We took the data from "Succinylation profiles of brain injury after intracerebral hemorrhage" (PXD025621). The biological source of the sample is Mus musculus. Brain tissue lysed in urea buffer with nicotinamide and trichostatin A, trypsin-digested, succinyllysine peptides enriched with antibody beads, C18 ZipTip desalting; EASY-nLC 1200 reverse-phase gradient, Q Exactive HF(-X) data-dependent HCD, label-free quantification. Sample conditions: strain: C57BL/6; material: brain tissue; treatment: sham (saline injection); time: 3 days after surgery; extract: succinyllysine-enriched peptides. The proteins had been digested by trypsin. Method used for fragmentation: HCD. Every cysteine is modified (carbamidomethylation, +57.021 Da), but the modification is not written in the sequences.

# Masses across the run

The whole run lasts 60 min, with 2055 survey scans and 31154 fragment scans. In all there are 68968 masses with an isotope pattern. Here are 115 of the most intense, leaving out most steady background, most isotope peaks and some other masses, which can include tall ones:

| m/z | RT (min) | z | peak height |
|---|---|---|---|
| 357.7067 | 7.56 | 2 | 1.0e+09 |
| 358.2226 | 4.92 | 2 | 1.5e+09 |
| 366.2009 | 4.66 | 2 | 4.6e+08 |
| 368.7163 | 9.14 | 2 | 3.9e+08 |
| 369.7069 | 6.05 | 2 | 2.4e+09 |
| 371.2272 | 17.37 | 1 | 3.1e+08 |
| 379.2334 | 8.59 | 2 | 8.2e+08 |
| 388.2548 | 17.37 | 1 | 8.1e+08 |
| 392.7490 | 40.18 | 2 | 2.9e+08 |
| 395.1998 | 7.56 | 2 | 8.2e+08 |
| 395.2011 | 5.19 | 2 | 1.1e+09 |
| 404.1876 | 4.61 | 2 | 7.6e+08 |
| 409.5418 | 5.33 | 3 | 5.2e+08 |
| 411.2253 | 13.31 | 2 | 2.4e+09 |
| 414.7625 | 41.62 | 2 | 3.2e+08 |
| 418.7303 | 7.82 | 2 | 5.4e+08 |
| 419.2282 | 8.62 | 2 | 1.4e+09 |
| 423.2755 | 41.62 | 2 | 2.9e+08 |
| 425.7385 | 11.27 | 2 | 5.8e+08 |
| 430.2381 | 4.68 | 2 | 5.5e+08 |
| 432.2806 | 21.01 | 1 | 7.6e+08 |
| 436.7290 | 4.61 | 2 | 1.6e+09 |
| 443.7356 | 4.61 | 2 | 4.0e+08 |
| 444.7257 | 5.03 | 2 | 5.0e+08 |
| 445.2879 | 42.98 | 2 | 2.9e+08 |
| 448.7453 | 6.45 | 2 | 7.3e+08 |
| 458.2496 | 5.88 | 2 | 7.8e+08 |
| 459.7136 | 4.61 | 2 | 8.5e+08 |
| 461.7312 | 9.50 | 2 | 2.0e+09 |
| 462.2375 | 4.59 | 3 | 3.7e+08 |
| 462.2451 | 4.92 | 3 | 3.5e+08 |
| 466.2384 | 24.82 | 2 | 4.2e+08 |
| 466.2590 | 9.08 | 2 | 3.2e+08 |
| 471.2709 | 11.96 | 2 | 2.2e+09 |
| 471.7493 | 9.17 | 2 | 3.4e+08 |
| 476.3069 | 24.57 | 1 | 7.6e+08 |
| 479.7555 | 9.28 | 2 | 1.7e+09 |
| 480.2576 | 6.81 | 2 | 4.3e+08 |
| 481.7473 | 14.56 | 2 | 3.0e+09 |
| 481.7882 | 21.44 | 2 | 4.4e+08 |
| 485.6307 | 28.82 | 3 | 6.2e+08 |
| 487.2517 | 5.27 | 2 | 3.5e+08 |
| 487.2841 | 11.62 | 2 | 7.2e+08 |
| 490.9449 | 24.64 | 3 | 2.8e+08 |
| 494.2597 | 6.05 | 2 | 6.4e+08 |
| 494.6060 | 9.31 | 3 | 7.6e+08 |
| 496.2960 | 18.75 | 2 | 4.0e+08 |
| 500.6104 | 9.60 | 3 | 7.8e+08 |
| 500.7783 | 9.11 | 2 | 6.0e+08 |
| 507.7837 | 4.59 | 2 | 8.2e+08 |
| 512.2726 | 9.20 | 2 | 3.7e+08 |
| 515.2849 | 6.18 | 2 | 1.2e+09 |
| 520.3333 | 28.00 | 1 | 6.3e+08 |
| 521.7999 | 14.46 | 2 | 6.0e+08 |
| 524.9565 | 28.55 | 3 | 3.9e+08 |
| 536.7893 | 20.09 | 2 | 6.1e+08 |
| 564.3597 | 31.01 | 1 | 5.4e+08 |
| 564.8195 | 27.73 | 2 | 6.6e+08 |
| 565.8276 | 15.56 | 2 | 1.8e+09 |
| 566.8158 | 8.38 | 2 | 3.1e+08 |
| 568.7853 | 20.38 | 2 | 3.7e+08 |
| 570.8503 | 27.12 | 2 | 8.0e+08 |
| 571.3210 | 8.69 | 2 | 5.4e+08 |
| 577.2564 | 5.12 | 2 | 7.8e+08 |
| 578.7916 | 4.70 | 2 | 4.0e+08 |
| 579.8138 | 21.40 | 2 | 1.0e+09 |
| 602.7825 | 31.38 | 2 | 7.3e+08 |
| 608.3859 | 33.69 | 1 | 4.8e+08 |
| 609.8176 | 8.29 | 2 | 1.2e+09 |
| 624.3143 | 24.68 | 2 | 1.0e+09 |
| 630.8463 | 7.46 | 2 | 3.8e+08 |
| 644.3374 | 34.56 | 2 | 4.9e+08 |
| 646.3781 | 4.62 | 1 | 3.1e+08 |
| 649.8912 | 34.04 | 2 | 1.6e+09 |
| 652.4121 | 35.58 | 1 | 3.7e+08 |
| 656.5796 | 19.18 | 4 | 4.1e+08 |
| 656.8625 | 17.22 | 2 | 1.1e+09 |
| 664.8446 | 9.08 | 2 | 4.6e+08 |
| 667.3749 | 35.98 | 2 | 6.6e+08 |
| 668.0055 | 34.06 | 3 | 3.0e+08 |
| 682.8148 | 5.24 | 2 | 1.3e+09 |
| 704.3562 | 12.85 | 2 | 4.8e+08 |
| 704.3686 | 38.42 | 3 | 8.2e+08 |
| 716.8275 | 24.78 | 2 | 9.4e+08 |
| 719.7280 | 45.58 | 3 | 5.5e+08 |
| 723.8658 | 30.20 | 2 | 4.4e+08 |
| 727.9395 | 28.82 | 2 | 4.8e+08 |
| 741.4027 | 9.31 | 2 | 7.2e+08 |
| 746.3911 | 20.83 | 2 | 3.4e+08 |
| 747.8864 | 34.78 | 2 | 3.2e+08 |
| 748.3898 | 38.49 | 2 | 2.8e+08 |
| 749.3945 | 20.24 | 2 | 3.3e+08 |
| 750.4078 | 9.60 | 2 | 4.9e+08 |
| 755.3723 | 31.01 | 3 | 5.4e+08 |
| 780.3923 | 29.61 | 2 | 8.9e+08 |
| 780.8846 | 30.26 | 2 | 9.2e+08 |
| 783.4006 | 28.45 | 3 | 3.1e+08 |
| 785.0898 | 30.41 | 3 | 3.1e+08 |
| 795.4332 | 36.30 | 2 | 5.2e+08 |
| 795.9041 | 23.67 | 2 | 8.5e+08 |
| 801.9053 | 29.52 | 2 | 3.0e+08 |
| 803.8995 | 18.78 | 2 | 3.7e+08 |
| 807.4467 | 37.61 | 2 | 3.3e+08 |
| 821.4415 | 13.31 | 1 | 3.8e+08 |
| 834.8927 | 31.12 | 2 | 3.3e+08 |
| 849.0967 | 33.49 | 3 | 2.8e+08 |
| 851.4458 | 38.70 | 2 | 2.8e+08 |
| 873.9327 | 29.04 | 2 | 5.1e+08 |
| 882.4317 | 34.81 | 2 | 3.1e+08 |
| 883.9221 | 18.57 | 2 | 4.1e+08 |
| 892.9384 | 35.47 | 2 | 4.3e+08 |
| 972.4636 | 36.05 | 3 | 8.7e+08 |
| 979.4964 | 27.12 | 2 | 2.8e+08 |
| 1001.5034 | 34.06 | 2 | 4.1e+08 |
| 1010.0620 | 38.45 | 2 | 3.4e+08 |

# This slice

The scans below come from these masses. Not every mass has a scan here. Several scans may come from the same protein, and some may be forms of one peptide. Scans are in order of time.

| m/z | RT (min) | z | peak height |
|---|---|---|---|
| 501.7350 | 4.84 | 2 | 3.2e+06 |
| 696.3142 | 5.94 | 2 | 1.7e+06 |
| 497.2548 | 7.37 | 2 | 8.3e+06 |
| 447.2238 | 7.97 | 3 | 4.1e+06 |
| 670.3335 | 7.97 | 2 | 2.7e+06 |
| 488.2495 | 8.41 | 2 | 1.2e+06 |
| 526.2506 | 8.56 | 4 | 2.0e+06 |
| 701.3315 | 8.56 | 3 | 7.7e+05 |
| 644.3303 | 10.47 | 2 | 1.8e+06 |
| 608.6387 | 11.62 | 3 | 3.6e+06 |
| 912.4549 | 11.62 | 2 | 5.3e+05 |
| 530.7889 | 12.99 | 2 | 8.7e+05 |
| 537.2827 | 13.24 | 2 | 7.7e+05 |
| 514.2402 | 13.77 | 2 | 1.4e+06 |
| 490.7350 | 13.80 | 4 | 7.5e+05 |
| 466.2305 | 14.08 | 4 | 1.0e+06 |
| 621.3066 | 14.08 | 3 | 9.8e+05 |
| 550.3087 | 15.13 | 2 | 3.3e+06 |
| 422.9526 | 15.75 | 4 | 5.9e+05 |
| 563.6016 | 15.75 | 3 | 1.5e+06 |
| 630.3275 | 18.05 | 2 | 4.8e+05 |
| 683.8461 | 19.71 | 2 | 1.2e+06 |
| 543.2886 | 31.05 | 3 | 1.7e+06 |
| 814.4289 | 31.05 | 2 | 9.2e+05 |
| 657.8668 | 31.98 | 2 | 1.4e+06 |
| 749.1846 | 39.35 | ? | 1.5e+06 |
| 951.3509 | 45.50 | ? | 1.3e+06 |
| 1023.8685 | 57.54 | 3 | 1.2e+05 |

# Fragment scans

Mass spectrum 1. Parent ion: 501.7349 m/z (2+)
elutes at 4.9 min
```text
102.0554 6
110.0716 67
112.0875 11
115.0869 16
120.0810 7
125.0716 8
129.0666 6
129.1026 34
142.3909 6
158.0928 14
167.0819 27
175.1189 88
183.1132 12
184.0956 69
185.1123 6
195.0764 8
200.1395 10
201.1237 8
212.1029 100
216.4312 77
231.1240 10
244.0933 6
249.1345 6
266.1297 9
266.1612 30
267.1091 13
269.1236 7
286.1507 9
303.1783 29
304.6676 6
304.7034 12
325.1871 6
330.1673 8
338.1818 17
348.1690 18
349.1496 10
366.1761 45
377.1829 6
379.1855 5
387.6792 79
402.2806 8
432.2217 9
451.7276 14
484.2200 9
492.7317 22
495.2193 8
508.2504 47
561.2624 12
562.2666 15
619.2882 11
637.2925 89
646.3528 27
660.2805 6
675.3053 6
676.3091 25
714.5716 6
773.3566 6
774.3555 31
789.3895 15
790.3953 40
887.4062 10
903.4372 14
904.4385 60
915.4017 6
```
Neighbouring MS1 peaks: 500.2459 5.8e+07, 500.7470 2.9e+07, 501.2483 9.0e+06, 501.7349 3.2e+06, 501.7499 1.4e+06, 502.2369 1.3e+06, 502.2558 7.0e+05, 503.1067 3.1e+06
Peptide candidates: {"K[+100.0160]HEGFER": "95%"}
Protein: Spectrin alpha chain, non-erythrocytic 1 (Sptan1, P16546)
Ions assigned: 637.2925 y5; 175.1189 y1; 387.6792 y6 2+; 110.0716 H immonium; 508.2504 y4; 366.1761 b2; 774.3555 y6; 492.7317 prec-H2O 2+; 348.1690 b2-H2O; 338.1818 a2; 158.0928 y1-NH3; 267.1091 internal-HE; 619.2882 y5-H2O; 112.0875 R-NH3 immonium; 349.1496 b2-NH3; 286.1507 y2-H2O; 201.1237 a1; 495.2193 b3; 120.0810 F immonium; 102.0554 E immonium

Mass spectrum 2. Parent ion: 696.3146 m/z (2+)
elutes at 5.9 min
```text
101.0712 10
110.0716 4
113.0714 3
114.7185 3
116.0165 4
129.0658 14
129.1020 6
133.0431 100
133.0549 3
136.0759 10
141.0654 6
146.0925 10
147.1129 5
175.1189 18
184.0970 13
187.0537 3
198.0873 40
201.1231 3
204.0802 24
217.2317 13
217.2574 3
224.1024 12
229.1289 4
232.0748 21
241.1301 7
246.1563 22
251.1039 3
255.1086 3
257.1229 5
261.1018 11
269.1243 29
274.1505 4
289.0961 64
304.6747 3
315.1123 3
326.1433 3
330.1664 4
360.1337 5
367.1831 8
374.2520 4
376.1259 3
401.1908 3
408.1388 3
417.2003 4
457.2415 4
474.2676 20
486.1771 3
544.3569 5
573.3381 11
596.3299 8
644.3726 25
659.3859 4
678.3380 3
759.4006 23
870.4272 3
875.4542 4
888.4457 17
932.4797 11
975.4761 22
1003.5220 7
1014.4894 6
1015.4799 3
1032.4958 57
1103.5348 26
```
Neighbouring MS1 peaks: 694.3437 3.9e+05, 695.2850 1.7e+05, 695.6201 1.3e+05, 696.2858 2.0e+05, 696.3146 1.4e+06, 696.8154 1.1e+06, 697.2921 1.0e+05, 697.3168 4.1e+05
Peptide candidates: {"GACAGSEDAVK[+100.0160]AR": "99%"}
Protein: Spectrin alpha chain, non-erythrocytic 1 (Sptan1, P16546)
Ions assigned: 133.0431 C(cam) immonium; 289.0961 b3; 1032.4958 y9; 1103.5348 y10; 644.3726 y5; 204.0802 internal-AC-CO; 759.4006 y6; 975.4761 y8; 246.1563 y2; 232.0748 internal-AC; 474.2676 y3; 175.1189 y1; 888.4457 y7; 129.0658 b2; 261.1018 a3; 573.3381 y4; 101.0712 a2; 1014.4894 y9-H2O; 360.1337 b4; 457.2415 y3-NH3; 229.1289 y2-NH3; 376.1259 internal-CAGS; 486.1771 b6-H2O; 870.4272 y7-H2O

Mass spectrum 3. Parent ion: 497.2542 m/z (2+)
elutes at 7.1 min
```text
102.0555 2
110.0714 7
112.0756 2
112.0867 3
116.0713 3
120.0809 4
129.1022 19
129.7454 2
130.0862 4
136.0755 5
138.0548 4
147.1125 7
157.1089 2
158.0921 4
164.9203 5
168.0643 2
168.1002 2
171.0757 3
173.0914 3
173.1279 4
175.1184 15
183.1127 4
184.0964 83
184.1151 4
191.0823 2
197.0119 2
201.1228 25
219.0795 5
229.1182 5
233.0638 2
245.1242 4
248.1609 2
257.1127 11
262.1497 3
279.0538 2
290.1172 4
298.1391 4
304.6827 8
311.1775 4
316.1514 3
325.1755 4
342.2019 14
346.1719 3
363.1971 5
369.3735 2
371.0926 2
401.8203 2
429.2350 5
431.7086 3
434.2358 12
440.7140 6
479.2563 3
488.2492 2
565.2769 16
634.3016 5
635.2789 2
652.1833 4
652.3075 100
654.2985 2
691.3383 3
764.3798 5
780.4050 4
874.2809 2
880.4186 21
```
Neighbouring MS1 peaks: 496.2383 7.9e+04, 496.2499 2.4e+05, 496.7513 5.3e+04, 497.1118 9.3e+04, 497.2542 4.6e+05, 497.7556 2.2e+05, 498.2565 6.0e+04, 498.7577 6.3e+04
Peptide candidates: {"IK[+100.0160]SMATSR": "99%"}
Protein: Spectrin alpha chain, non-erythrocytic 1 (Sptan1, P16546)
Ions assigned: 652.3075 y6; 880.4186 y7; 565.2769 y5; 175.1184 y1; 342.2019 b2; 434.2358 y4; 440.7140 y7 2+; 429.2350 b3; 219.0795 internal-SM; 634.3016 y6-H2O; 363.1971 y3; 298.1391 internal-K[+100.0160]S-H2O; 158.0921 y1-NH3; 245.1242 y2-NH3; 290.1172 internal-SMA; 325.1755 b2-NH3; 262.1497 y2; 112.0867 R-NH3 immonium; 346.1719 y3-NH3; 173.0914 internal-AT; 316.1514 internal-K[+100.0160]S; 431.7086 y7-H2O 2+; 488.2492 prec-H2O 2+; 635.2789 y6-NH3; 157.1089 y1-H2O

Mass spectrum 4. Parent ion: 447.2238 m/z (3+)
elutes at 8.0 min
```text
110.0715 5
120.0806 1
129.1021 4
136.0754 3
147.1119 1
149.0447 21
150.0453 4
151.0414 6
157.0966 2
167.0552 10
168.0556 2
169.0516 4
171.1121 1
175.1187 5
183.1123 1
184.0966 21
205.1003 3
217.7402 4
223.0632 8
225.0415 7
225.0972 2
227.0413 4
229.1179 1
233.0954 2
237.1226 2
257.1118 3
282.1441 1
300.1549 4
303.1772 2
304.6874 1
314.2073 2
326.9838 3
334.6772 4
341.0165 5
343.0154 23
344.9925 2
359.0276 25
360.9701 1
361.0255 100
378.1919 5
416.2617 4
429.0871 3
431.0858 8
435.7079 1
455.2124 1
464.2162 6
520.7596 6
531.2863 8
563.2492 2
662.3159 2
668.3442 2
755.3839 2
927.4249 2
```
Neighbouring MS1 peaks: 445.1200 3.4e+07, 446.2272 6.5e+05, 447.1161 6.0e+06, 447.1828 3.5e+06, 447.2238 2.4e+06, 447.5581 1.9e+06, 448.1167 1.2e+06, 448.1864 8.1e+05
Peptide candidates: {"AK[+100.0160]LGDSHDLQR": "99%"}
Protein: Spectrin alpha chain, non-erythrocytic 1 (Sptan1, P16546)
Ions assigned: 531.2863 y4; 520.7596 y9 2+; 464.2162 y8 2+; 110.0715 H immonium; 378.1919 y6 2+; 175.1187 y1; 300.1549 b2; 334.6772 y5 2+; 416.2617 y3; 927.4249 y8; 668.3442 y5; 303.1772 y2; 755.3839 y6; 435.7079 y7 2+; 455.2124 y8-H2O 2+; 282.1441 b2-H2O

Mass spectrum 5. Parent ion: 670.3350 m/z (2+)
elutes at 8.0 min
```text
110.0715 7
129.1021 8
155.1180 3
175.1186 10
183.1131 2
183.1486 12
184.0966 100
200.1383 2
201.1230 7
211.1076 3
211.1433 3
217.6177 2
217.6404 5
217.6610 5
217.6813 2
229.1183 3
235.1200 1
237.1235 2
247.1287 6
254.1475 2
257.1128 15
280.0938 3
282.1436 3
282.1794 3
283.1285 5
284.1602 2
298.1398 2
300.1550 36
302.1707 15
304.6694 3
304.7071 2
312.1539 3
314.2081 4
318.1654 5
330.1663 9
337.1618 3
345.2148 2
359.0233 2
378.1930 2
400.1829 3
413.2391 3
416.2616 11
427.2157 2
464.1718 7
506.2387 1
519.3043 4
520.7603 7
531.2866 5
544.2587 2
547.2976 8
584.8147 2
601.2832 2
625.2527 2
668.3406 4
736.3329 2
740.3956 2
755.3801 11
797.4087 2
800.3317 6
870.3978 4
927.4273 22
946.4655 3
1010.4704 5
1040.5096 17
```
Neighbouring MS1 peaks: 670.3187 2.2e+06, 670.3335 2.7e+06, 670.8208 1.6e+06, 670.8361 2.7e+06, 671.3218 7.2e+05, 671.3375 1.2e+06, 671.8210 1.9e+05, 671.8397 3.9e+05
The same neutral mass as scan 4, in a different charge state and at about the same time. Shared peaks include scan 4's y1, y3, y4, y5, y6, y6 2+, y8 and y9 2+.
Peptide candidates: {"AK[+100.0160]LGDSHDLQR": "99%"}
Protein: Spectrin alpha chain, non-erythrocytic 1 (Sptan1, P16546)
Ions assigned: 300.1550 b2; 927.4273 y8; 1040.5096 y9; 416.2616 y3; 755.3801 y6; 175.1186 y1; 520.7603 y9 2+; 110.0715 H immonium; 531.2866 y4; 283.1285 b2-NH3; 870.3978 y7; 668.3406 y5; 413.2391 b3; 282.1436 b2-H2O; 378.1930 y6 2+

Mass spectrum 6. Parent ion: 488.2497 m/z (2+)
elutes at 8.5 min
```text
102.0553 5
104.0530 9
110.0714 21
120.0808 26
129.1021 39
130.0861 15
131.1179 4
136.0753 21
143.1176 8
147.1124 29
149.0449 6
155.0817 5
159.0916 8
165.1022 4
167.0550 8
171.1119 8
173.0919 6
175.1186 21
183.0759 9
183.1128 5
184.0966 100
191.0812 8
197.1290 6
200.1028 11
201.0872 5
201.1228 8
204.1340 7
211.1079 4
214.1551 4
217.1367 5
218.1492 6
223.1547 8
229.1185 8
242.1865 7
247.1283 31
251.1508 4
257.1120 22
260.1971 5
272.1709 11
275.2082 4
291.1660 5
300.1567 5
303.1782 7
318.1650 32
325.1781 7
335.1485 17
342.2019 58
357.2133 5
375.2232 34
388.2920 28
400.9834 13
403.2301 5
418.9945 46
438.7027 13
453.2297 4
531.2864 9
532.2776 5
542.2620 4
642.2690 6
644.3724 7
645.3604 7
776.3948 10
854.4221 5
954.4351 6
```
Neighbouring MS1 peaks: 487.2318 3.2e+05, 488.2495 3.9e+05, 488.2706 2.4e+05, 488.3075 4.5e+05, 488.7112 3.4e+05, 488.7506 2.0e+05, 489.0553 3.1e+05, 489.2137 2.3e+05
Peptide candidates: {"AQMIEK[+100.0160]R": "80%"}
Protein: Spectrin alpha chain, non-erythrocytic 1 (Sptan1, P16546), if the peptide is right
Ions assigned: 175.1186 y1; 200.1028 b2; 776.3948 y5; 104.0530 M immonium; 183.0759 b2-NH3; 645.3604 y4; 102.0553 E immonium; 532.2776 y3; 403.2301 y2

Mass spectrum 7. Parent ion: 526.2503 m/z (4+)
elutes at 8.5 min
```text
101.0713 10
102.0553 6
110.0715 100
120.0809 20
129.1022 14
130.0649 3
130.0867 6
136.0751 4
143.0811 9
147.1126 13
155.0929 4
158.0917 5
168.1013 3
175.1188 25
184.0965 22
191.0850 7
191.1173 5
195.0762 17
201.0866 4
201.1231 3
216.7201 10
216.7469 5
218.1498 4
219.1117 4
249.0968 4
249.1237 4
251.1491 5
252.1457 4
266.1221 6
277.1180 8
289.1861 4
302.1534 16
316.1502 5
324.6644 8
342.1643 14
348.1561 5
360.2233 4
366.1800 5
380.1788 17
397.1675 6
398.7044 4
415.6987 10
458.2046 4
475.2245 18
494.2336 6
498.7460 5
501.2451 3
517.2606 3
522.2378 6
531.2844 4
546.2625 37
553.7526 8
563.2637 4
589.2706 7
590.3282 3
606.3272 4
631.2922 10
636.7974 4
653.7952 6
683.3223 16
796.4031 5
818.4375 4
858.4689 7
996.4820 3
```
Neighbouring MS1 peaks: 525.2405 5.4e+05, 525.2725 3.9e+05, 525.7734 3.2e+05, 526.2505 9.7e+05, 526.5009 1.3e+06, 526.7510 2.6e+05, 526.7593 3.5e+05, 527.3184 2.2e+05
Peptide candidates: {"HQK[+100.0160]HQAFEAELHANADR": "99%"}
Protein: Spectrin alpha chain, non-erythrocytic 1 (Sptan1, P16546)
Ions assigned: 110.0715 H immonium; 546.2625 y5; 175.1188 y1; 120.0809 F immonium; 475.2245 y4; 380.1788 b5 2+; 683.3223 y6; 342.1643 y6 2+; 415.6987 b6 2+; 101.0713 Q immonium; 631.2922 b4; 553.7526 b8 2+; 277.1180 internal-FE; 589.2706 b9 2+; 494.2336 b3; 102.0553 E immonium; 266.1221 b2; 653.7952 b10 2+; 498.7460 y9 2+; 251.1491 internal-LH; 348.1561 internal-AFE; 316.1502 b4 2+; 191.1173 internal-AF-CO; 796.4031 y7; 158.0917 y1-NH3; 249.1237 internal-FE-CO; 636.7974 y11 2+; 219.1117 internal-AF; 398.7044 y7 2+; 458.2046 y4-NH3; 563.2637 y10 2+; 201.0866 internal-EA; 249.0968 b2-NH3; 996.4820 y9

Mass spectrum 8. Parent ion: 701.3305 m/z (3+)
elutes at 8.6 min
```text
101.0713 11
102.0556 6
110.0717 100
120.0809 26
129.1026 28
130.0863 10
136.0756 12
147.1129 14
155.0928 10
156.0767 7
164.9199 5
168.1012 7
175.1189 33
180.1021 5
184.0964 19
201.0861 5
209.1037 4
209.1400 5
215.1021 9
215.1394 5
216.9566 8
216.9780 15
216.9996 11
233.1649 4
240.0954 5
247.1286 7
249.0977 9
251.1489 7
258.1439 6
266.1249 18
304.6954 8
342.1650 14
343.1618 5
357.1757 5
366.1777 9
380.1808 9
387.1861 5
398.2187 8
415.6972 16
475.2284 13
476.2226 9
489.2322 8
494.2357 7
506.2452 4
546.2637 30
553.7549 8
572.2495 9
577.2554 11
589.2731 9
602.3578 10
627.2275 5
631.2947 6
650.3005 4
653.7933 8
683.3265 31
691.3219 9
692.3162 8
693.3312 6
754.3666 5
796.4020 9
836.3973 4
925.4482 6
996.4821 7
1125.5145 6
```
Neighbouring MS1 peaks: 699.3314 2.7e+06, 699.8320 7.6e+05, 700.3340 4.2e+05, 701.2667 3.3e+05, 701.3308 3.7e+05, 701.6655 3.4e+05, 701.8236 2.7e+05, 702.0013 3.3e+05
Same neutral mass as scan 7, at another charge and at about the same time. Shared peaks include that scan's b10 2+, y1, y4, y5, y6, y6 2+, y7 and y9.
Peptide candidates: {"HQK[+100.0160]HQAFEAELHANADR": "99%"}
Protein: Spectrin alpha chain, non-erythrocytic 1 (Sptan1, P16546)
Ions assigned: 110.0717 H immonium; 175.1189 y1; 683.3265 y6; 546.2637 y5; 120.0809 F immonium; 266.1249 b2; 415.6972 b6 2+; 342.1650 y6 2+; 475.2284 y4; 101.0713 Q immonium; 589.2731 b9 2+; 366.1777 internal-K[+100.0160]H; 476.2226 b3-H2O; 249.0977 b2-NH3; 796.4020 y7; 380.1808 b5 2+; 653.7933 b10 2+; 553.7549 b8 2+; 489.2322 b7 2+; 251.1489 internal-LH; 996.4821 y9; 494.2357 b3; 102.0556 E immonium; 631.2947 b4; 925.4482 y8; 357.1757 internal-QK[+100.0160]; 201.0861 internal-EA; 209.1037 internal-HA

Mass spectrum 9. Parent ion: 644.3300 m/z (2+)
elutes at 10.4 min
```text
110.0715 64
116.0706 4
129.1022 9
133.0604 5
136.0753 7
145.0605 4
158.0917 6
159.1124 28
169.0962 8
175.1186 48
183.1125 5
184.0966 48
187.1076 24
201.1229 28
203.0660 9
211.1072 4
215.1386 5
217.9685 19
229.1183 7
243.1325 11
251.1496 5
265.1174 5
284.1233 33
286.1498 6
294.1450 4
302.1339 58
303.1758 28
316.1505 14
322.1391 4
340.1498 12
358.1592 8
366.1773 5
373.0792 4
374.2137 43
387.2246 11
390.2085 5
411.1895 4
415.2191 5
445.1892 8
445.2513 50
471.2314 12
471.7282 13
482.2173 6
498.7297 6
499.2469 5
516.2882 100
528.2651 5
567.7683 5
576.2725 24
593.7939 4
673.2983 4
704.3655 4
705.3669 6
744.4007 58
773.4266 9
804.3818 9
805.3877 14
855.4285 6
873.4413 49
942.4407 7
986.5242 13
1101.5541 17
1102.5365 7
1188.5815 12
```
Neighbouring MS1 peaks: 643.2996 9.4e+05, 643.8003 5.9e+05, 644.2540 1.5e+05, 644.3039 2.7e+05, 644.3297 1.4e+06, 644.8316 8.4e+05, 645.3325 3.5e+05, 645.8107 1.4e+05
Peptide candidates: {"VSDLEK[+100.0160]AAAQR": "99%"}
Protein: Spectrin alpha chain, non-erythrocytic 1 (Sptan1, P16546)
Ions assigned: 516.2882 y5; 302.1339 b3; 744.4007 y6; 445.2513 y4; 873.4413 y7; 175.1186 y1; 374.2137 y3; 284.1233 b3-H2O; 303.1758 y2; 159.1124 a2; 201.1229 internal-DL-CO; 187.1076 b2; 1101.5541 y9; 316.1505 internal-SDL; 986.5242 y8; 340.1498 internal-EK[+100.0160]-H2O; 1188.5815 y10; 387.2246 a4; 243.1325 internal-LE; 203.0660 internal-SD; 445.1892 internal-SDLE; 358.1592 internal-EK[+100.0160]; 169.0962 b2-H2O; 229.1183 internal-DL; 286.1498 y2-NH3; 158.0917 y1-NH3; 855.4285 y7-H2O; 415.2191 b4; 215.1386 internal-LE-CO

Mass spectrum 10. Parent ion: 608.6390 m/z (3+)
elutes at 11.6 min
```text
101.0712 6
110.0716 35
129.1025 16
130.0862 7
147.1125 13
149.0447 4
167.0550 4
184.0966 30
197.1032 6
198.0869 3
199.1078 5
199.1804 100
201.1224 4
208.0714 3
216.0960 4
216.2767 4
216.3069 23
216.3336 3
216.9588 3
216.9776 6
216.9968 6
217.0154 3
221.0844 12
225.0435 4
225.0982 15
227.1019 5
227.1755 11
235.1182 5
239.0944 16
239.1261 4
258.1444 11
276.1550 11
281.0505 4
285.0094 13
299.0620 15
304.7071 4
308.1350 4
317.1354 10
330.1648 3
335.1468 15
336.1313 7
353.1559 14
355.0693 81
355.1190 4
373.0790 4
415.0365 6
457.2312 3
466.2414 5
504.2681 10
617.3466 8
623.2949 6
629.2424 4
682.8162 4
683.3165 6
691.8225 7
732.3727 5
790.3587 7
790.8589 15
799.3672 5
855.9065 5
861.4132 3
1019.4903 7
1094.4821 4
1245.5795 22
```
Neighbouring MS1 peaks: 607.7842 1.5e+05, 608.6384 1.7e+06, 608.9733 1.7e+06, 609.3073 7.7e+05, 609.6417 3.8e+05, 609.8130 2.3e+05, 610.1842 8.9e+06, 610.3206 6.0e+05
Peptide candidates: {"LIQSHPESAEDLK[+100.0160]EK": "99%"}
Protein: Spectrin alpha chain, non-erythrocytic 1 (Sptan1, P16546)
Ions assigned: 199.1804 a2; 110.0716 H immonium; 1245.5795 y10; 129.1025 y1-H2O; 225.0982 internal-SH; 790.8589 y13-NH3 2+; 335.1468 internal-QSH-H2O; 353.1559 internal-QSH; 147.1125 y1; 258.1444 y2-H2O; 227.1755 b2; 276.1550 y2; 504.2681 y3; 617.3466 y4; 130.0862 y1-NH3; 790.3587 y13-H2O 2+; 1019.4903 y8; 691.8225 y11 2+; 623.2949 y10 2+; 197.1032 internal-SH-CO; 101.0712 Q immonium; 683.3165 y11-NH3 2+; 466.2414 internal-IQSH; 799.3672 y13 2+; 199.1078 internal-PE-CO; 732.3727 y5; 855.9065 y14 2+; 235.1182 internal-HP; 227.1019 internal-PE; 629.2424 internal-PESAED; 682.8162 y11-H2O 2+; 216.0960 internal-QS; 198.0869 internal-QS-H2O; 861.4132 y6

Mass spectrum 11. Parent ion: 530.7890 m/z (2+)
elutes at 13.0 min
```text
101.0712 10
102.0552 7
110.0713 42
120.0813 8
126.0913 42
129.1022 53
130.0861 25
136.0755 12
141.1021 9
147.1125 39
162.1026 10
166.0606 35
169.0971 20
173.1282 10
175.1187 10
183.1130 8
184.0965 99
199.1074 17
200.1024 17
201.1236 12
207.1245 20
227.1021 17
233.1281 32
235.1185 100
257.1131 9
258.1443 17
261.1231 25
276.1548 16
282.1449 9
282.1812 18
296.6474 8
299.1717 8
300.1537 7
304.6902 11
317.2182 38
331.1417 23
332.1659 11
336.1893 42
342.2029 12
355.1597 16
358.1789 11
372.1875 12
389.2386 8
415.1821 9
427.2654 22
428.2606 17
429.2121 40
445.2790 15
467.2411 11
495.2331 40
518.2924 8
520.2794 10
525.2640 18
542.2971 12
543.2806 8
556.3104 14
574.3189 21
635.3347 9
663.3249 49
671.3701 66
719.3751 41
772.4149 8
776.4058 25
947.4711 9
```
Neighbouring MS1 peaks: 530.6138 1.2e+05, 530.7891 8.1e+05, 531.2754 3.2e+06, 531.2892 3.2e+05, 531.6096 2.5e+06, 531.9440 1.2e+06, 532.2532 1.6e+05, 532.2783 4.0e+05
Peptide candidates: {"LK[+100.0160]AQMIEK": "90%"}
Protein: Spectrin alpha chain, non-erythrocytic 1 (Sptan1, P16546)
Ions assigned: 129.1022 y1-H2O; 719.3751 y6; 147.1125 y1; 130.0861 y1-NH3; 258.1443 y2-H2O; 276.1548 y2; 342.2029 b2; 520.2794 y4; 101.0712 Q immonium; 389.2386 y3; 102.0552 E immonium

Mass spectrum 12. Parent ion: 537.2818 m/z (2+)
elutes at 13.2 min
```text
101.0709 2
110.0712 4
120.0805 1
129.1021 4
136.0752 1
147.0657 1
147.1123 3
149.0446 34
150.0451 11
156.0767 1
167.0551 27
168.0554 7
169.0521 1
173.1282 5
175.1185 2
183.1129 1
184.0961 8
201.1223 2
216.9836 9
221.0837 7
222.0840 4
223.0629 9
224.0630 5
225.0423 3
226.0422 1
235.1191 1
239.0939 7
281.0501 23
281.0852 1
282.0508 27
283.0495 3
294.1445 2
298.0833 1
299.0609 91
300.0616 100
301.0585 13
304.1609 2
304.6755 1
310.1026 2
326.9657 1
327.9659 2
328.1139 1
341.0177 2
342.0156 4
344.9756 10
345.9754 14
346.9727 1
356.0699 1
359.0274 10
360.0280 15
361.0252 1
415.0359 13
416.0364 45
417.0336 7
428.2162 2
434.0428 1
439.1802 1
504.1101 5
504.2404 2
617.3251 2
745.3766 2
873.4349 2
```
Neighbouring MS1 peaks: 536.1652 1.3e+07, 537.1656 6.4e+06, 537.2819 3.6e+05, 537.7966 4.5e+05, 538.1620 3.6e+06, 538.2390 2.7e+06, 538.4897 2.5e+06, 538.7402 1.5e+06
Peptide candidates: {"SLQQLAEER": "75%"}
Protein: Spectrin alpha chain, non-erythrocytic 1 (Sptan1, P16546), if the peptide is right
Ions assigned: 173.1282 a2; 101.0709 Q immonium; 504.2404 y4; 304.1609 y2; 175.1185 y1; 617.3251 y5; 745.3766 y6; 428.2162 y7-H2O 2+; 873.4349 y7; 201.1223 b2; 183.1129 b2-H2O

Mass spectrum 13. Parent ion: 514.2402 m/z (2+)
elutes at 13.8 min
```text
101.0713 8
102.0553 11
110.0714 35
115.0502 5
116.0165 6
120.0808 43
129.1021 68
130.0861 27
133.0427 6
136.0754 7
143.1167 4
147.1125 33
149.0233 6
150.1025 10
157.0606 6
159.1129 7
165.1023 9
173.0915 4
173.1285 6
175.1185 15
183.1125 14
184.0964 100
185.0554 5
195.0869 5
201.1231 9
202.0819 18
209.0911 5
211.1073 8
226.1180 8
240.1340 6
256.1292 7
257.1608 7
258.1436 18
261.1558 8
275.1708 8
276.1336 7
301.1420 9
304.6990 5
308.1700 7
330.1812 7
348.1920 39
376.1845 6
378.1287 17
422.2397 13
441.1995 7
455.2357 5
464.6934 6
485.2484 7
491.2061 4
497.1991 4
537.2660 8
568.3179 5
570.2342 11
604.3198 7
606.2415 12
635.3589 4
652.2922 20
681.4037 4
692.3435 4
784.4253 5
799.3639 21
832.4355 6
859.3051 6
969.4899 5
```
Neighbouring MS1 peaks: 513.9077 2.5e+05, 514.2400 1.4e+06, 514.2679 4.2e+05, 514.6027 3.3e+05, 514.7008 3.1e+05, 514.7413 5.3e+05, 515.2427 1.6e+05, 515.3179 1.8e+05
Peptide candidates: {"K[+100.0160]FDDFQK": "99%"}
Protein: Spectrin alpha chain, non-erythrocytic 1 (Sptan1, P16546)
Ions assigned: 129.1021 y1-H2O; 120.0808 F immonium; 348.1920 a2; 147.1125 y1; 130.0861 y1-NH3; 799.3639 y6; 652.2922 y5; 258.1436 y2-NH3; 378.1287 internal-FDD; 422.2397 y3; 606.2415 b4; 201.1231 a1; 275.1708 y2; 537.2660 y4; 101.0713 Q immonium; 257.1608 y2-H2O; 376.1845 b2

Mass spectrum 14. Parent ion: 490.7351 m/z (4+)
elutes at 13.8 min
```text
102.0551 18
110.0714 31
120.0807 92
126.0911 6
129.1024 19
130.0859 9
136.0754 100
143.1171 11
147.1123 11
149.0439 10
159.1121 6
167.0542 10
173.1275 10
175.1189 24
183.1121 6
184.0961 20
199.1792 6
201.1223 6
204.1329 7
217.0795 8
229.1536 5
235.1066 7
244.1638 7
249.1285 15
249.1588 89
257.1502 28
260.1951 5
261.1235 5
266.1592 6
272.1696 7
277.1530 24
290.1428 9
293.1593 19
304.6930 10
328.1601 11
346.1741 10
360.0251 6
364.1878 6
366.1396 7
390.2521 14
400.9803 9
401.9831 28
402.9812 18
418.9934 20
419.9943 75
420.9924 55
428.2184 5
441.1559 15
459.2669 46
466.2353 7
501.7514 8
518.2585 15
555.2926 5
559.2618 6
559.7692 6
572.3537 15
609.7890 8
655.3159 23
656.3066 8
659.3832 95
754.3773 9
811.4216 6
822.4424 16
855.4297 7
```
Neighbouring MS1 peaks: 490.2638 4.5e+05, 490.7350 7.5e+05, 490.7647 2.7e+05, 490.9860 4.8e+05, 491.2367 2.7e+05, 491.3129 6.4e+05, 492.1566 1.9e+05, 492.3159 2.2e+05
Peptide candidates: {"KHEAFETDFTVHK[+100.0160]DR": "99%"}
Protein: Spectrin alpha chain, non-erythrocytic 1 (Sptan1, P16546)
Ions assigned: 120.0807 F immonium; 110.0714 H immonium; 175.1189 y1; 655.3159 y4; 102.0551 E immonium; 518.2585 y3; 328.1601 y4 2+; 290.1428 y2; 754.3773 y5; 501.7514 y7 2+; 609.7890 y9 2+; 466.2353 b4; 855.4297 y6; 266.1592 b2; 559.2618 y8 2+; 428.2184 y6 2+

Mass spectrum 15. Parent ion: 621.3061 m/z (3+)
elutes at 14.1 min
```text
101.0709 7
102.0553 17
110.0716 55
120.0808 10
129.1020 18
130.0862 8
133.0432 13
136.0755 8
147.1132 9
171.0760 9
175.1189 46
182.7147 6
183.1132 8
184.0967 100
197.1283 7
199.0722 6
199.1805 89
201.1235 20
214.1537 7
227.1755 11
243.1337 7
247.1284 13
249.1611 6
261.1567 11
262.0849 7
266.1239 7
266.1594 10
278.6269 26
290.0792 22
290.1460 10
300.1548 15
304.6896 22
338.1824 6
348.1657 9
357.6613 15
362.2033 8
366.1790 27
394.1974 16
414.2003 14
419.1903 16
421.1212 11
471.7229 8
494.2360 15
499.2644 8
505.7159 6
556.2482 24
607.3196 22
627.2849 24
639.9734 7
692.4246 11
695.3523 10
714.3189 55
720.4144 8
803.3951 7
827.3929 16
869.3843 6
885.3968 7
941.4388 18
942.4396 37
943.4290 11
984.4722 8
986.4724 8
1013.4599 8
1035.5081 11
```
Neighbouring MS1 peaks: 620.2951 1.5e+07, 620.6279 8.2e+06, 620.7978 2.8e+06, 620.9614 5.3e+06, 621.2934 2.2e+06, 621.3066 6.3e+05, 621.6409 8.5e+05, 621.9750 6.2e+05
Peptide candidates: {"K[+100.0160]HQLLEADISAHEDR": "99%"}
Protein: Spectrin alpha chain, non-erythrocytic 1 (Sptan1, P16546)
Ions assigned: 199.1805 internal-LL-CO; 714.3189 y6; 110.0716 H immonium; 175.1189 y1; 942.4396 y8; 366.1790 b2; 278.6269 y4 2+; 627.2849 y5; 556.2482 y4; 607.3196 b4; 201.1235 a1; 102.0553 E immonium; 419.1903 y3; 827.3929 y7; 494.2360 b3; 357.6613 y6 2+; 300.1548 internal-ADI; 414.2003 y7 2+; 1035.5081 b8; 227.1755 internal-LL; 290.1460 y2; 348.1657 b2-H2O; 720.4144 b5; 471.7229 y8 2+; 1013.4599 y9; 266.1239 internal-HQ; 243.1337 internal-LE; 101.0709 Q immonium; 338.1824 a2

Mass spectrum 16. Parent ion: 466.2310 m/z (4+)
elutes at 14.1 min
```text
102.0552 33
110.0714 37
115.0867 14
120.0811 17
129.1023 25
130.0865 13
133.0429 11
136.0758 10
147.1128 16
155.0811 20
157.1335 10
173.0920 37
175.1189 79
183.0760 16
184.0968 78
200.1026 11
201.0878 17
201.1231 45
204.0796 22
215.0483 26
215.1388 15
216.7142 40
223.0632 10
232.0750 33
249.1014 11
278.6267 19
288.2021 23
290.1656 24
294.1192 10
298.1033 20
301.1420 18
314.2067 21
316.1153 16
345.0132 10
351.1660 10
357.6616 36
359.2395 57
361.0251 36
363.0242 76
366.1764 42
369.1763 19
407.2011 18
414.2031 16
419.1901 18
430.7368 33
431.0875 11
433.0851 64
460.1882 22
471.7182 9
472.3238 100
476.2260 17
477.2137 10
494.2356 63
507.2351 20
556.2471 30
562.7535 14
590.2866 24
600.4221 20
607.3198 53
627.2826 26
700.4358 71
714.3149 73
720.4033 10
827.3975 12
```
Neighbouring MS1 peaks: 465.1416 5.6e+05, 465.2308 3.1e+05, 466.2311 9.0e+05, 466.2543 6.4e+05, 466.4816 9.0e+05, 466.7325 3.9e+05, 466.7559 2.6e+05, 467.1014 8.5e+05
The same neutral mass as scan 15, in a different charge state and at about the same time. The peaks in common include that scan's y4, y4 2+, y5, y6, y6 2+, y7, y7 2+ and y8 2+.
Peptide candidates: {"K[+100.0160]HQLLEADISAHEDR": "99%"}
Protein: Spectrin alpha chain, non-erythrocytic 1 (Sptan1, P16546)
Ions assigned: 175.1189 y1; 714.3149 y6; 494.2356 b3; 607.3198 b4; 201.1231 a1; 366.1764 b2; 110.0714 H immonium; 357.6616 y6 2+; 102.0552 E immonium; 556.2471 y4; 627.2826 y5; 590.2866 b4-NH3; 298.1033 internal-EAD-H2O; 507.2351 y9 2+; 278.6267 y4 2+; 419.1901 y3; 476.2260 b3-H2O; 316.1153 internal-EAD; 414.2031 y7 2+; 562.7535 y10-H2O 2+; 827.3975 y7; 720.4033 b5; 477.2137 b3-NH3; 471.7182 y8 2+

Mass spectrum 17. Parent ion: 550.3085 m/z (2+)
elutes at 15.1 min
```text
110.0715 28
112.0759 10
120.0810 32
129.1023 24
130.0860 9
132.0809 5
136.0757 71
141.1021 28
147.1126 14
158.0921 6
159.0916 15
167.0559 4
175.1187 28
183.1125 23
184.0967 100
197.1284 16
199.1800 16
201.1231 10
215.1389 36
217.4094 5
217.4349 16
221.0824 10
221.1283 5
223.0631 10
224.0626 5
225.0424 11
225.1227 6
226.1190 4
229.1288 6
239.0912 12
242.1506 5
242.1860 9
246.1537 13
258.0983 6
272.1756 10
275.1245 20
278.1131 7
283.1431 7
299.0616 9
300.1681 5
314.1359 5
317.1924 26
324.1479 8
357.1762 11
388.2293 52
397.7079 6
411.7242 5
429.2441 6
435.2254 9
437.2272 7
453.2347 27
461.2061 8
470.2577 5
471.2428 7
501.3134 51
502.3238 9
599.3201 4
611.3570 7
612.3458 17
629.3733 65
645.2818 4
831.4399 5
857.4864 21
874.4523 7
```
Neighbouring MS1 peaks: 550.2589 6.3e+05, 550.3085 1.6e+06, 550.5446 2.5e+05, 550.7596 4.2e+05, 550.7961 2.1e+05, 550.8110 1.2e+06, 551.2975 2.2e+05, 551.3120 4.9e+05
Peptide candidates: {"ELK[+100.0160]QLAAAR": "99%"}
Protein: Spectrin alpha chain, non-erythrocytic 1 (Sptan1, P16546)
Ions assigned: 629.3733 y6; 388.2293 y4; 501.3134 y5; 215.1389 a2; 175.1187 y1; 453.2347 b3-H2O; 317.1924 y3; 857.4864 y7; 612.3458 y6-NH3; 246.1537 y2; 471.2428 b3; 229.1288 y2-NH3; 429.2441 y7 2+; 158.0921 y1-NH3; 225.1227 b2-H2O; 300.1681 y3-NH3; 470.2577 internal-LK[+100.0160]Q

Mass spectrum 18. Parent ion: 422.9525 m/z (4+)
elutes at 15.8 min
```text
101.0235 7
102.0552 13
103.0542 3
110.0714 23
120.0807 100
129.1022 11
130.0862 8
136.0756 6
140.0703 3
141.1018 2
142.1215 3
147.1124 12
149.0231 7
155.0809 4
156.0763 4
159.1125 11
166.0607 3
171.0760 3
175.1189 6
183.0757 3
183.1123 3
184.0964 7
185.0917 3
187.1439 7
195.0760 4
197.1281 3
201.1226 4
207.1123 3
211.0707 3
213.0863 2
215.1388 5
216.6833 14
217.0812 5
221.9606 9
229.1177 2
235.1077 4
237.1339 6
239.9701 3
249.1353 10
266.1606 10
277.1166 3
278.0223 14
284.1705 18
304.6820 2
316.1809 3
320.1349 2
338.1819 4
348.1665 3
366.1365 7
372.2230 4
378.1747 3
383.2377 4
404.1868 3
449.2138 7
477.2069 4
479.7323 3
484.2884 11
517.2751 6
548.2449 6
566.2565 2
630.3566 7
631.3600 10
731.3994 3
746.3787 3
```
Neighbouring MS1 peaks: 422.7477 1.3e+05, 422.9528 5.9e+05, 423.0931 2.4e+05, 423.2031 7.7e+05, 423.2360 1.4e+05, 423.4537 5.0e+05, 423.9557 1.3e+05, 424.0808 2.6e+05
Peptide candidates: {"K[+100.0160]HEAFETDFTVHK": "99%"}
Protein: Spectrin alpha chain, non-erythrocytic 1 (Sptan1, P16546)
Ions assigned: 120.0807 F immonium; 110.0714 H immonium; 284.1705 y2; 102.0552 E immonium; 147.1124 y1; 484.2884 y4; 129.1022 y1-H2O; 266.1606 y2-H2O; 631.3600 y5; 130.0862 y1-NH3; 237.1339 internal-VH; 548.2449 b4-H2O; 217.0812 internal-TD; 338.1819 a2; 477.2069 b3-H2O; 201.1226 a1; 383.2377 y3; 348.1665 b2-H2O; 277.1166 internal-FE; 746.3787 y6; 479.7323 y8-H2O 2+; 316.1809 y5 2+; 566.2565 b4

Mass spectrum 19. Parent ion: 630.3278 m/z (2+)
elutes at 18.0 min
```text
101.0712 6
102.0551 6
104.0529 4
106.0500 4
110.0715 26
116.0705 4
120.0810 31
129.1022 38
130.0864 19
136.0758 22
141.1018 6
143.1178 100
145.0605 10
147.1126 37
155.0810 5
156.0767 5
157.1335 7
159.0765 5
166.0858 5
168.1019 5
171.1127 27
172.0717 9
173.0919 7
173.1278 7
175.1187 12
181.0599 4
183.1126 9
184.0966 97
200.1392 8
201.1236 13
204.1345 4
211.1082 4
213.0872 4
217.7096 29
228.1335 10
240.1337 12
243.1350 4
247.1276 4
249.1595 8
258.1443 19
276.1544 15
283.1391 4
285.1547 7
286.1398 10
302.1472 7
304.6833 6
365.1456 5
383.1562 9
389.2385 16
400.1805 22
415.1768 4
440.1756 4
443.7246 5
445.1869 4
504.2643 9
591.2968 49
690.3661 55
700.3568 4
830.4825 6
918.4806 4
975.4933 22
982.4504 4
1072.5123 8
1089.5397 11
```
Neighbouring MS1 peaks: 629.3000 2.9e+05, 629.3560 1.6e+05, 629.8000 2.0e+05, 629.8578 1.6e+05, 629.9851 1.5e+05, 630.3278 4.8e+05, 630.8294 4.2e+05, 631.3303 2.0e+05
Peptide candidates: {"GLNGK[+100.0160]VSDLEK": "99%"}
Protein: Spectrin alpha chain, non-erythrocytic 1 (Sptan1, P16546)
Ions assigned: 143.1178 a2; 690.3661 y6; 591.2968 y5; 129.1022 y1-H2O; 147.1126 y1; 171.1127 b2; 975.4933 y8; 400.1805 internal-NGK[+100.0160]; 130.0864 y1-NH3; 258.1443 y2-H2O; 389.2385 y3; 276.1544 y2; 1089.5397 y9; 286.1398 internal-GK[+100.0160]; 228.1335 internal-LN; 504.2643 y4; 172.0717 internal-NG; 1072.5123 y9-NH3; 200.1392 internal-LN-CO; 285.1547 b3; 102.0551 E immonium; 918.4806 y7; 243.1350 internal-LE

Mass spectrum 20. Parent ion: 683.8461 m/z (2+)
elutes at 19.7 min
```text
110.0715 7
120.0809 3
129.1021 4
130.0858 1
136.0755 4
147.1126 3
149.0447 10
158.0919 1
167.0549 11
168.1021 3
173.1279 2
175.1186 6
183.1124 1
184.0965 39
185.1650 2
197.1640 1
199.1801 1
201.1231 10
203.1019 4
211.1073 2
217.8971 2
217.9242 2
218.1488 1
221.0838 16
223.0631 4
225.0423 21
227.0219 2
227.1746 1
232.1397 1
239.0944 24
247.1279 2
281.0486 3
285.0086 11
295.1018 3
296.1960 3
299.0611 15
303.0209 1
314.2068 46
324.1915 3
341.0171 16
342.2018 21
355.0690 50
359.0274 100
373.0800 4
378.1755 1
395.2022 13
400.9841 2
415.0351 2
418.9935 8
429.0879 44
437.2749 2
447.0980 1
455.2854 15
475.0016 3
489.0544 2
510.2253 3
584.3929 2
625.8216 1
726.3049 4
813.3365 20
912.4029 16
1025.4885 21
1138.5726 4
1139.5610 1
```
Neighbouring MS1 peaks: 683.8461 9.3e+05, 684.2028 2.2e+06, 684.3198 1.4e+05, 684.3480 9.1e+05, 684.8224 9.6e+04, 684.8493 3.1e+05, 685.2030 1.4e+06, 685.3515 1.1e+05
Peptide candidates: {"K[+100.0160]LLVSSEDYGR": "99%"}
Protein: Spectrin alpha chain, non-erythrocytic 1 (Sptan1, P16546)
Ions assigned: 314.2068 a2; 342.2018 b2; 1025.4885 y9; 813.3365 y7; 912.4029 y8; 455.2854 b3; 395.2022 y3; 201.1231 a1; 175.1186 y1; 726.3049 y6; 1138.5726 y10; 136.0755 Y immonium; 324.1915 b2-H2O; 510.2253 y4; 437.2749 b3-H2O; 158.0919 y1-NH3; 378.1755 y3-NH3; 232.1397 y2

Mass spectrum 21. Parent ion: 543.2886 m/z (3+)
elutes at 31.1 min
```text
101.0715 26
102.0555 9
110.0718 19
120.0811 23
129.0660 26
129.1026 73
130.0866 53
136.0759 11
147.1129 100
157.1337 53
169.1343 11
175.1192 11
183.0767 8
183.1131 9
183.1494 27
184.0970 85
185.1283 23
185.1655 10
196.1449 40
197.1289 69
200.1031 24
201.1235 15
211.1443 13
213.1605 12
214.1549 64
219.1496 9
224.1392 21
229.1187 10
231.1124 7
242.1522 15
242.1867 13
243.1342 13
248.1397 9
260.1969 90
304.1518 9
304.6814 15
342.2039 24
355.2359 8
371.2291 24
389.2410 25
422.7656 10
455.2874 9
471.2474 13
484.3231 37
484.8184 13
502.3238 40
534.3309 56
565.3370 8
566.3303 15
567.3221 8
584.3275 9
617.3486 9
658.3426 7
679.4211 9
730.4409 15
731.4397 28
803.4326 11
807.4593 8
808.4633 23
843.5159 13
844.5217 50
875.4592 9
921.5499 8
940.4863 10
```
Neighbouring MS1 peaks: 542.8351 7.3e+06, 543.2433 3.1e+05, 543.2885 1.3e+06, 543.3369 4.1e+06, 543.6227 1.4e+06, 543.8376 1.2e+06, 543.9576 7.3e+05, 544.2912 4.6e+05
Peptide candidates: {"LAQFVEHWK[+100.0160]ELK": "99%"}
Protein: Spectrin alpha chain, non-erythrocytic 1 (Sptan1, P16546)
Ions assigned: 147.1129 y1; 260.1969 y2; 129.1026 y1-H2O; 130.0866 y1-NH3; 157.1337 a2; 101.0715 Q immonium; 389.2410 y3; 371.2291 y3-H2O; 120.0811 F immonium; 185.1283 b2; 110.0718 H immonium; 471.2474 internal-K[+100.0160]EL; 242.1867 y2-H2O; 803.4326 y5; 940.4863 y6; 617.3486 y4; 102.0555 E immonium; 658.3426 y9 2+

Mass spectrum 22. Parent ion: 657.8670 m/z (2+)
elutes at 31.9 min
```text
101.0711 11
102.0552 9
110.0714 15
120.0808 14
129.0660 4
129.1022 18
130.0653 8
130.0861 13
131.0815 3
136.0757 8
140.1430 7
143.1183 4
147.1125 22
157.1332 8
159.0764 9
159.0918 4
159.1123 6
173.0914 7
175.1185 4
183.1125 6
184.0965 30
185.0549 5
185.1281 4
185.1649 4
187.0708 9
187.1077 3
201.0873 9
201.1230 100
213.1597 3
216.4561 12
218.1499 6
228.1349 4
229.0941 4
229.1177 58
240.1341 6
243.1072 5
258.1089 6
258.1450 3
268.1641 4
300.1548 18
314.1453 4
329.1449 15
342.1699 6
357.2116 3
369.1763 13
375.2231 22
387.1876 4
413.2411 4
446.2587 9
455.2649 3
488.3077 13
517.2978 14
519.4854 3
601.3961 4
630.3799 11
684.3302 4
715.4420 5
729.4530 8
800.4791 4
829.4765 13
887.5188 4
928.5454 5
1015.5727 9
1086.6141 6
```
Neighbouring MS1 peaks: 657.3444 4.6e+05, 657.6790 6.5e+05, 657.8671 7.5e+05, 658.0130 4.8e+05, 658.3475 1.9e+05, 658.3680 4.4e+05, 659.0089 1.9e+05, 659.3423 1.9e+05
Peptide candidates: {"DLASVNNLLK[+100.0160]K": "99%"}
Protein: Spectrin alpha chain, non-erythrocytic 1 (Sptan1, P16546)
Ions assigned: 201.1230 a2; 229.1177 b2; 375.2231 y2; 147.1125 y1; 300.1548 b3; 129.1022 y1-H2O; 488.3077 y3; 130.0861 y1-NH3; 829.4765 y6; 369.1763 b4-H2O; 1015.5727 y8; 159.0764 internal-AS; 157.1332 internal-LA-CO; 159.1123 internal-SV-CO; 1086.6141 y9; 240.1341 internal-ASV-H2O; 928.5454 y7; 387.1876 b4; 601.3961 y4; 229.0941 internal-NN; 185.1281 internal-LA; 228.1349 internal-NL; 131.0815 internal-AS-CO; 258.1450 internal-ASV; 187.1077 internal-SV; 357.2116 y2-H2O

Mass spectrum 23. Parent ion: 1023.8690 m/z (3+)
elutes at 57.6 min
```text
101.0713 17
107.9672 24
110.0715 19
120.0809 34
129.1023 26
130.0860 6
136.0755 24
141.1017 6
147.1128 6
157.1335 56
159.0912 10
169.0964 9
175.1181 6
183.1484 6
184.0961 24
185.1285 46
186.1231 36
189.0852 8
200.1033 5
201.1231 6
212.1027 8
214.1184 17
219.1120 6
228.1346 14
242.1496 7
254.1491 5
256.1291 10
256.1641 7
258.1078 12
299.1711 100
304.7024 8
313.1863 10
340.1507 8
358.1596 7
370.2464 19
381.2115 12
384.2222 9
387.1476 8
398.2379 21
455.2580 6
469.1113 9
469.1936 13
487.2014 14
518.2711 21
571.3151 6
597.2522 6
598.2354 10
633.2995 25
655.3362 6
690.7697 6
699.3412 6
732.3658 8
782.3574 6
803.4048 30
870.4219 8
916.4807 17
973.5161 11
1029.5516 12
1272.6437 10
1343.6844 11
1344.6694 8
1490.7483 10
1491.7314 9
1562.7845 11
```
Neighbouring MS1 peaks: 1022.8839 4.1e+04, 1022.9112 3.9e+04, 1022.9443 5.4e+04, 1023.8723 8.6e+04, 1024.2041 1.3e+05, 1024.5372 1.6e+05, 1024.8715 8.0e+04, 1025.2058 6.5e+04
Peptide candidates: {"AINVQEEK[+100.0160]IAALQAFADQLIAVDHYAK": "99%"}
Protein: Spectrin alpha chain, non-erythrocytic 1 (Sptan1, P16546)
Ions assigned: 299.1711 b3; 157.1335 a2; 185.1285 b2; 186.1231 internal-NV-CO; 120.0809 F immonium; 803.4048 y7; 129.1023 y1-H2O; 633.2995 y5; 136.0755 Y immonium; 518.2711 y4; 398.2379 b4; 370.2464 a4; 110.0715 H immonium; 916.4807 y8; 214.1184 internal-NV; 101.0713 Q immonium; 487.2014 internal-EEK[+100.0160]; 228.1346 internal-IN; 469.1936 internal-EEK[+100.0160]-H2O; 258.1078 internal-QE; 1029.5516 y19 2+; 381.2115 y3; 1343.6844 y12; 1562.7845 b14-NH3; 1272.6437 y11; 313.1863 internal-ALQ; 1490.7483 y13; 384.2222 internal-AALQ; 340.1507 internal-EK[+100.0160]-H2O; 732.3658 y6; 387.1476 internal-QEE; 242.1496 internal-LQ; 256.1641 internal-IAA; 358.1596 internal-EK[+100.0160]; 201.1231 y2-NH3; 147.1128 y1; 655.3362 b6; 455.2580 internal-INVQ; 130.0860 y1-NH3; 219.1120 internal-AF; 200.1033 internal-QA

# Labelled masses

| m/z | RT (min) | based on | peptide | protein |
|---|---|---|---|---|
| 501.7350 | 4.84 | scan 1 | K[+100.0160]HEGFER | Sptan1 |
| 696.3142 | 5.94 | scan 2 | GACAGSEDAVK[+100.0160]AR | Sptan1 |
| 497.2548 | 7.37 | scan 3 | IK[+100.0160]SMATSR | Sptan1 |
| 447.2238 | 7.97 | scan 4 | AK[+100.0160]LGDSHDLQR | Sptan1 |
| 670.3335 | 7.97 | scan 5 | AK[+100.0160]LGDSHDLQR | Sptan1 |
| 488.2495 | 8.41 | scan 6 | AQMIEK[+100.0160]R (uncertain) | Sptan1, if the peptide is right |
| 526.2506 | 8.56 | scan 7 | HQK[+100.0160]HQAFEAELHANADR | Sptan1 |
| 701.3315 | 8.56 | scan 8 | HQK[+100.0160]HQAFEAELHANADR | Sptan1 |
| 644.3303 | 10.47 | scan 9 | VSDLEK[+100.0160]AAAQR | Sptan1 |
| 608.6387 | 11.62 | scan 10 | LIQSHPESAEDLK[+100.0160]EK | Sptan1 |
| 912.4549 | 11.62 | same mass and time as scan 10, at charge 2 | LIQSHPESAEDLK[+100.0160]EK | Sptan1 |
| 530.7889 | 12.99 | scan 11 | LK[+100.0160]AQMIEK | Sptan1 |
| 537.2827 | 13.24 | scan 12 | SLQQLAEER (uncertain) | Sptan1, if the peptide is right |
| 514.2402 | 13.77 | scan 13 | K[+100.0160]FDDFQK | Sptan1 |
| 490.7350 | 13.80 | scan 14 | KHEAFETDFTVHK[+100.0160]DR | Sptan1 |
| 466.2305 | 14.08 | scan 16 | K[+100.0160]HQLLEADISAHEDR | Sptan1 |
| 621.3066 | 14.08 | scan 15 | K[+100.0160]HQLLEADISAHEDR | Sptan1 |
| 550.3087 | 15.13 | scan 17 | ELK[+100.0160]QLAAAR | Sptan1 |
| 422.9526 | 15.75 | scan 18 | K[+100.0160]HEAFETDFTVHK | Sptan1 |
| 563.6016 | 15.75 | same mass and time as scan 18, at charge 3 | K[+100.0160]HEAFETDFTVHK | Sptan1 |
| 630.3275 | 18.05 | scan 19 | GLNGK[+100.0160]VSDLEK | Sptan1 |
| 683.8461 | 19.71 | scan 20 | K[+100.0160]LLVSSEDYGR | Sptan1 |
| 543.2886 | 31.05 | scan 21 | LAQFVEHWK[+100.0160]ELK | Sptan1 |
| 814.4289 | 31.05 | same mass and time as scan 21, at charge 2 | LAQFVEHWK[+100.0160]ELK | Sptan1 |
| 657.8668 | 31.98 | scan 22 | DLASVNNLLK[+100.0160]K | Sptan1 |
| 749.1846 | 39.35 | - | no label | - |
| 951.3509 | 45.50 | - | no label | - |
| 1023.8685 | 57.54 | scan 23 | AINVQEEK[+100.0160]IAALQAFADQLIAVDHYAK | Sptan1 |

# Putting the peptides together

- Scans 1, 2, 3, 4, 5, 7, 8, 9, 10, 11, 13, 14, 15, 16, 17, 18, 19, 20, 21, 22 and 23: 18 peptides of Spectrin alpha chain, non-erythrocytic 1 (Sptan1, P16546). These scans cover residues 1132-1138, 1274-1280, 1299-1313, 1333-1343, 1493-1519, 1536-1543, 1589-1605, 1620-1632, 1689-1713, 1749-1756, 1784-1794, 1845-1862, 1911-1925 and 1953-1968 of its 2472 residues. Scans 6 and 12 may belong here too.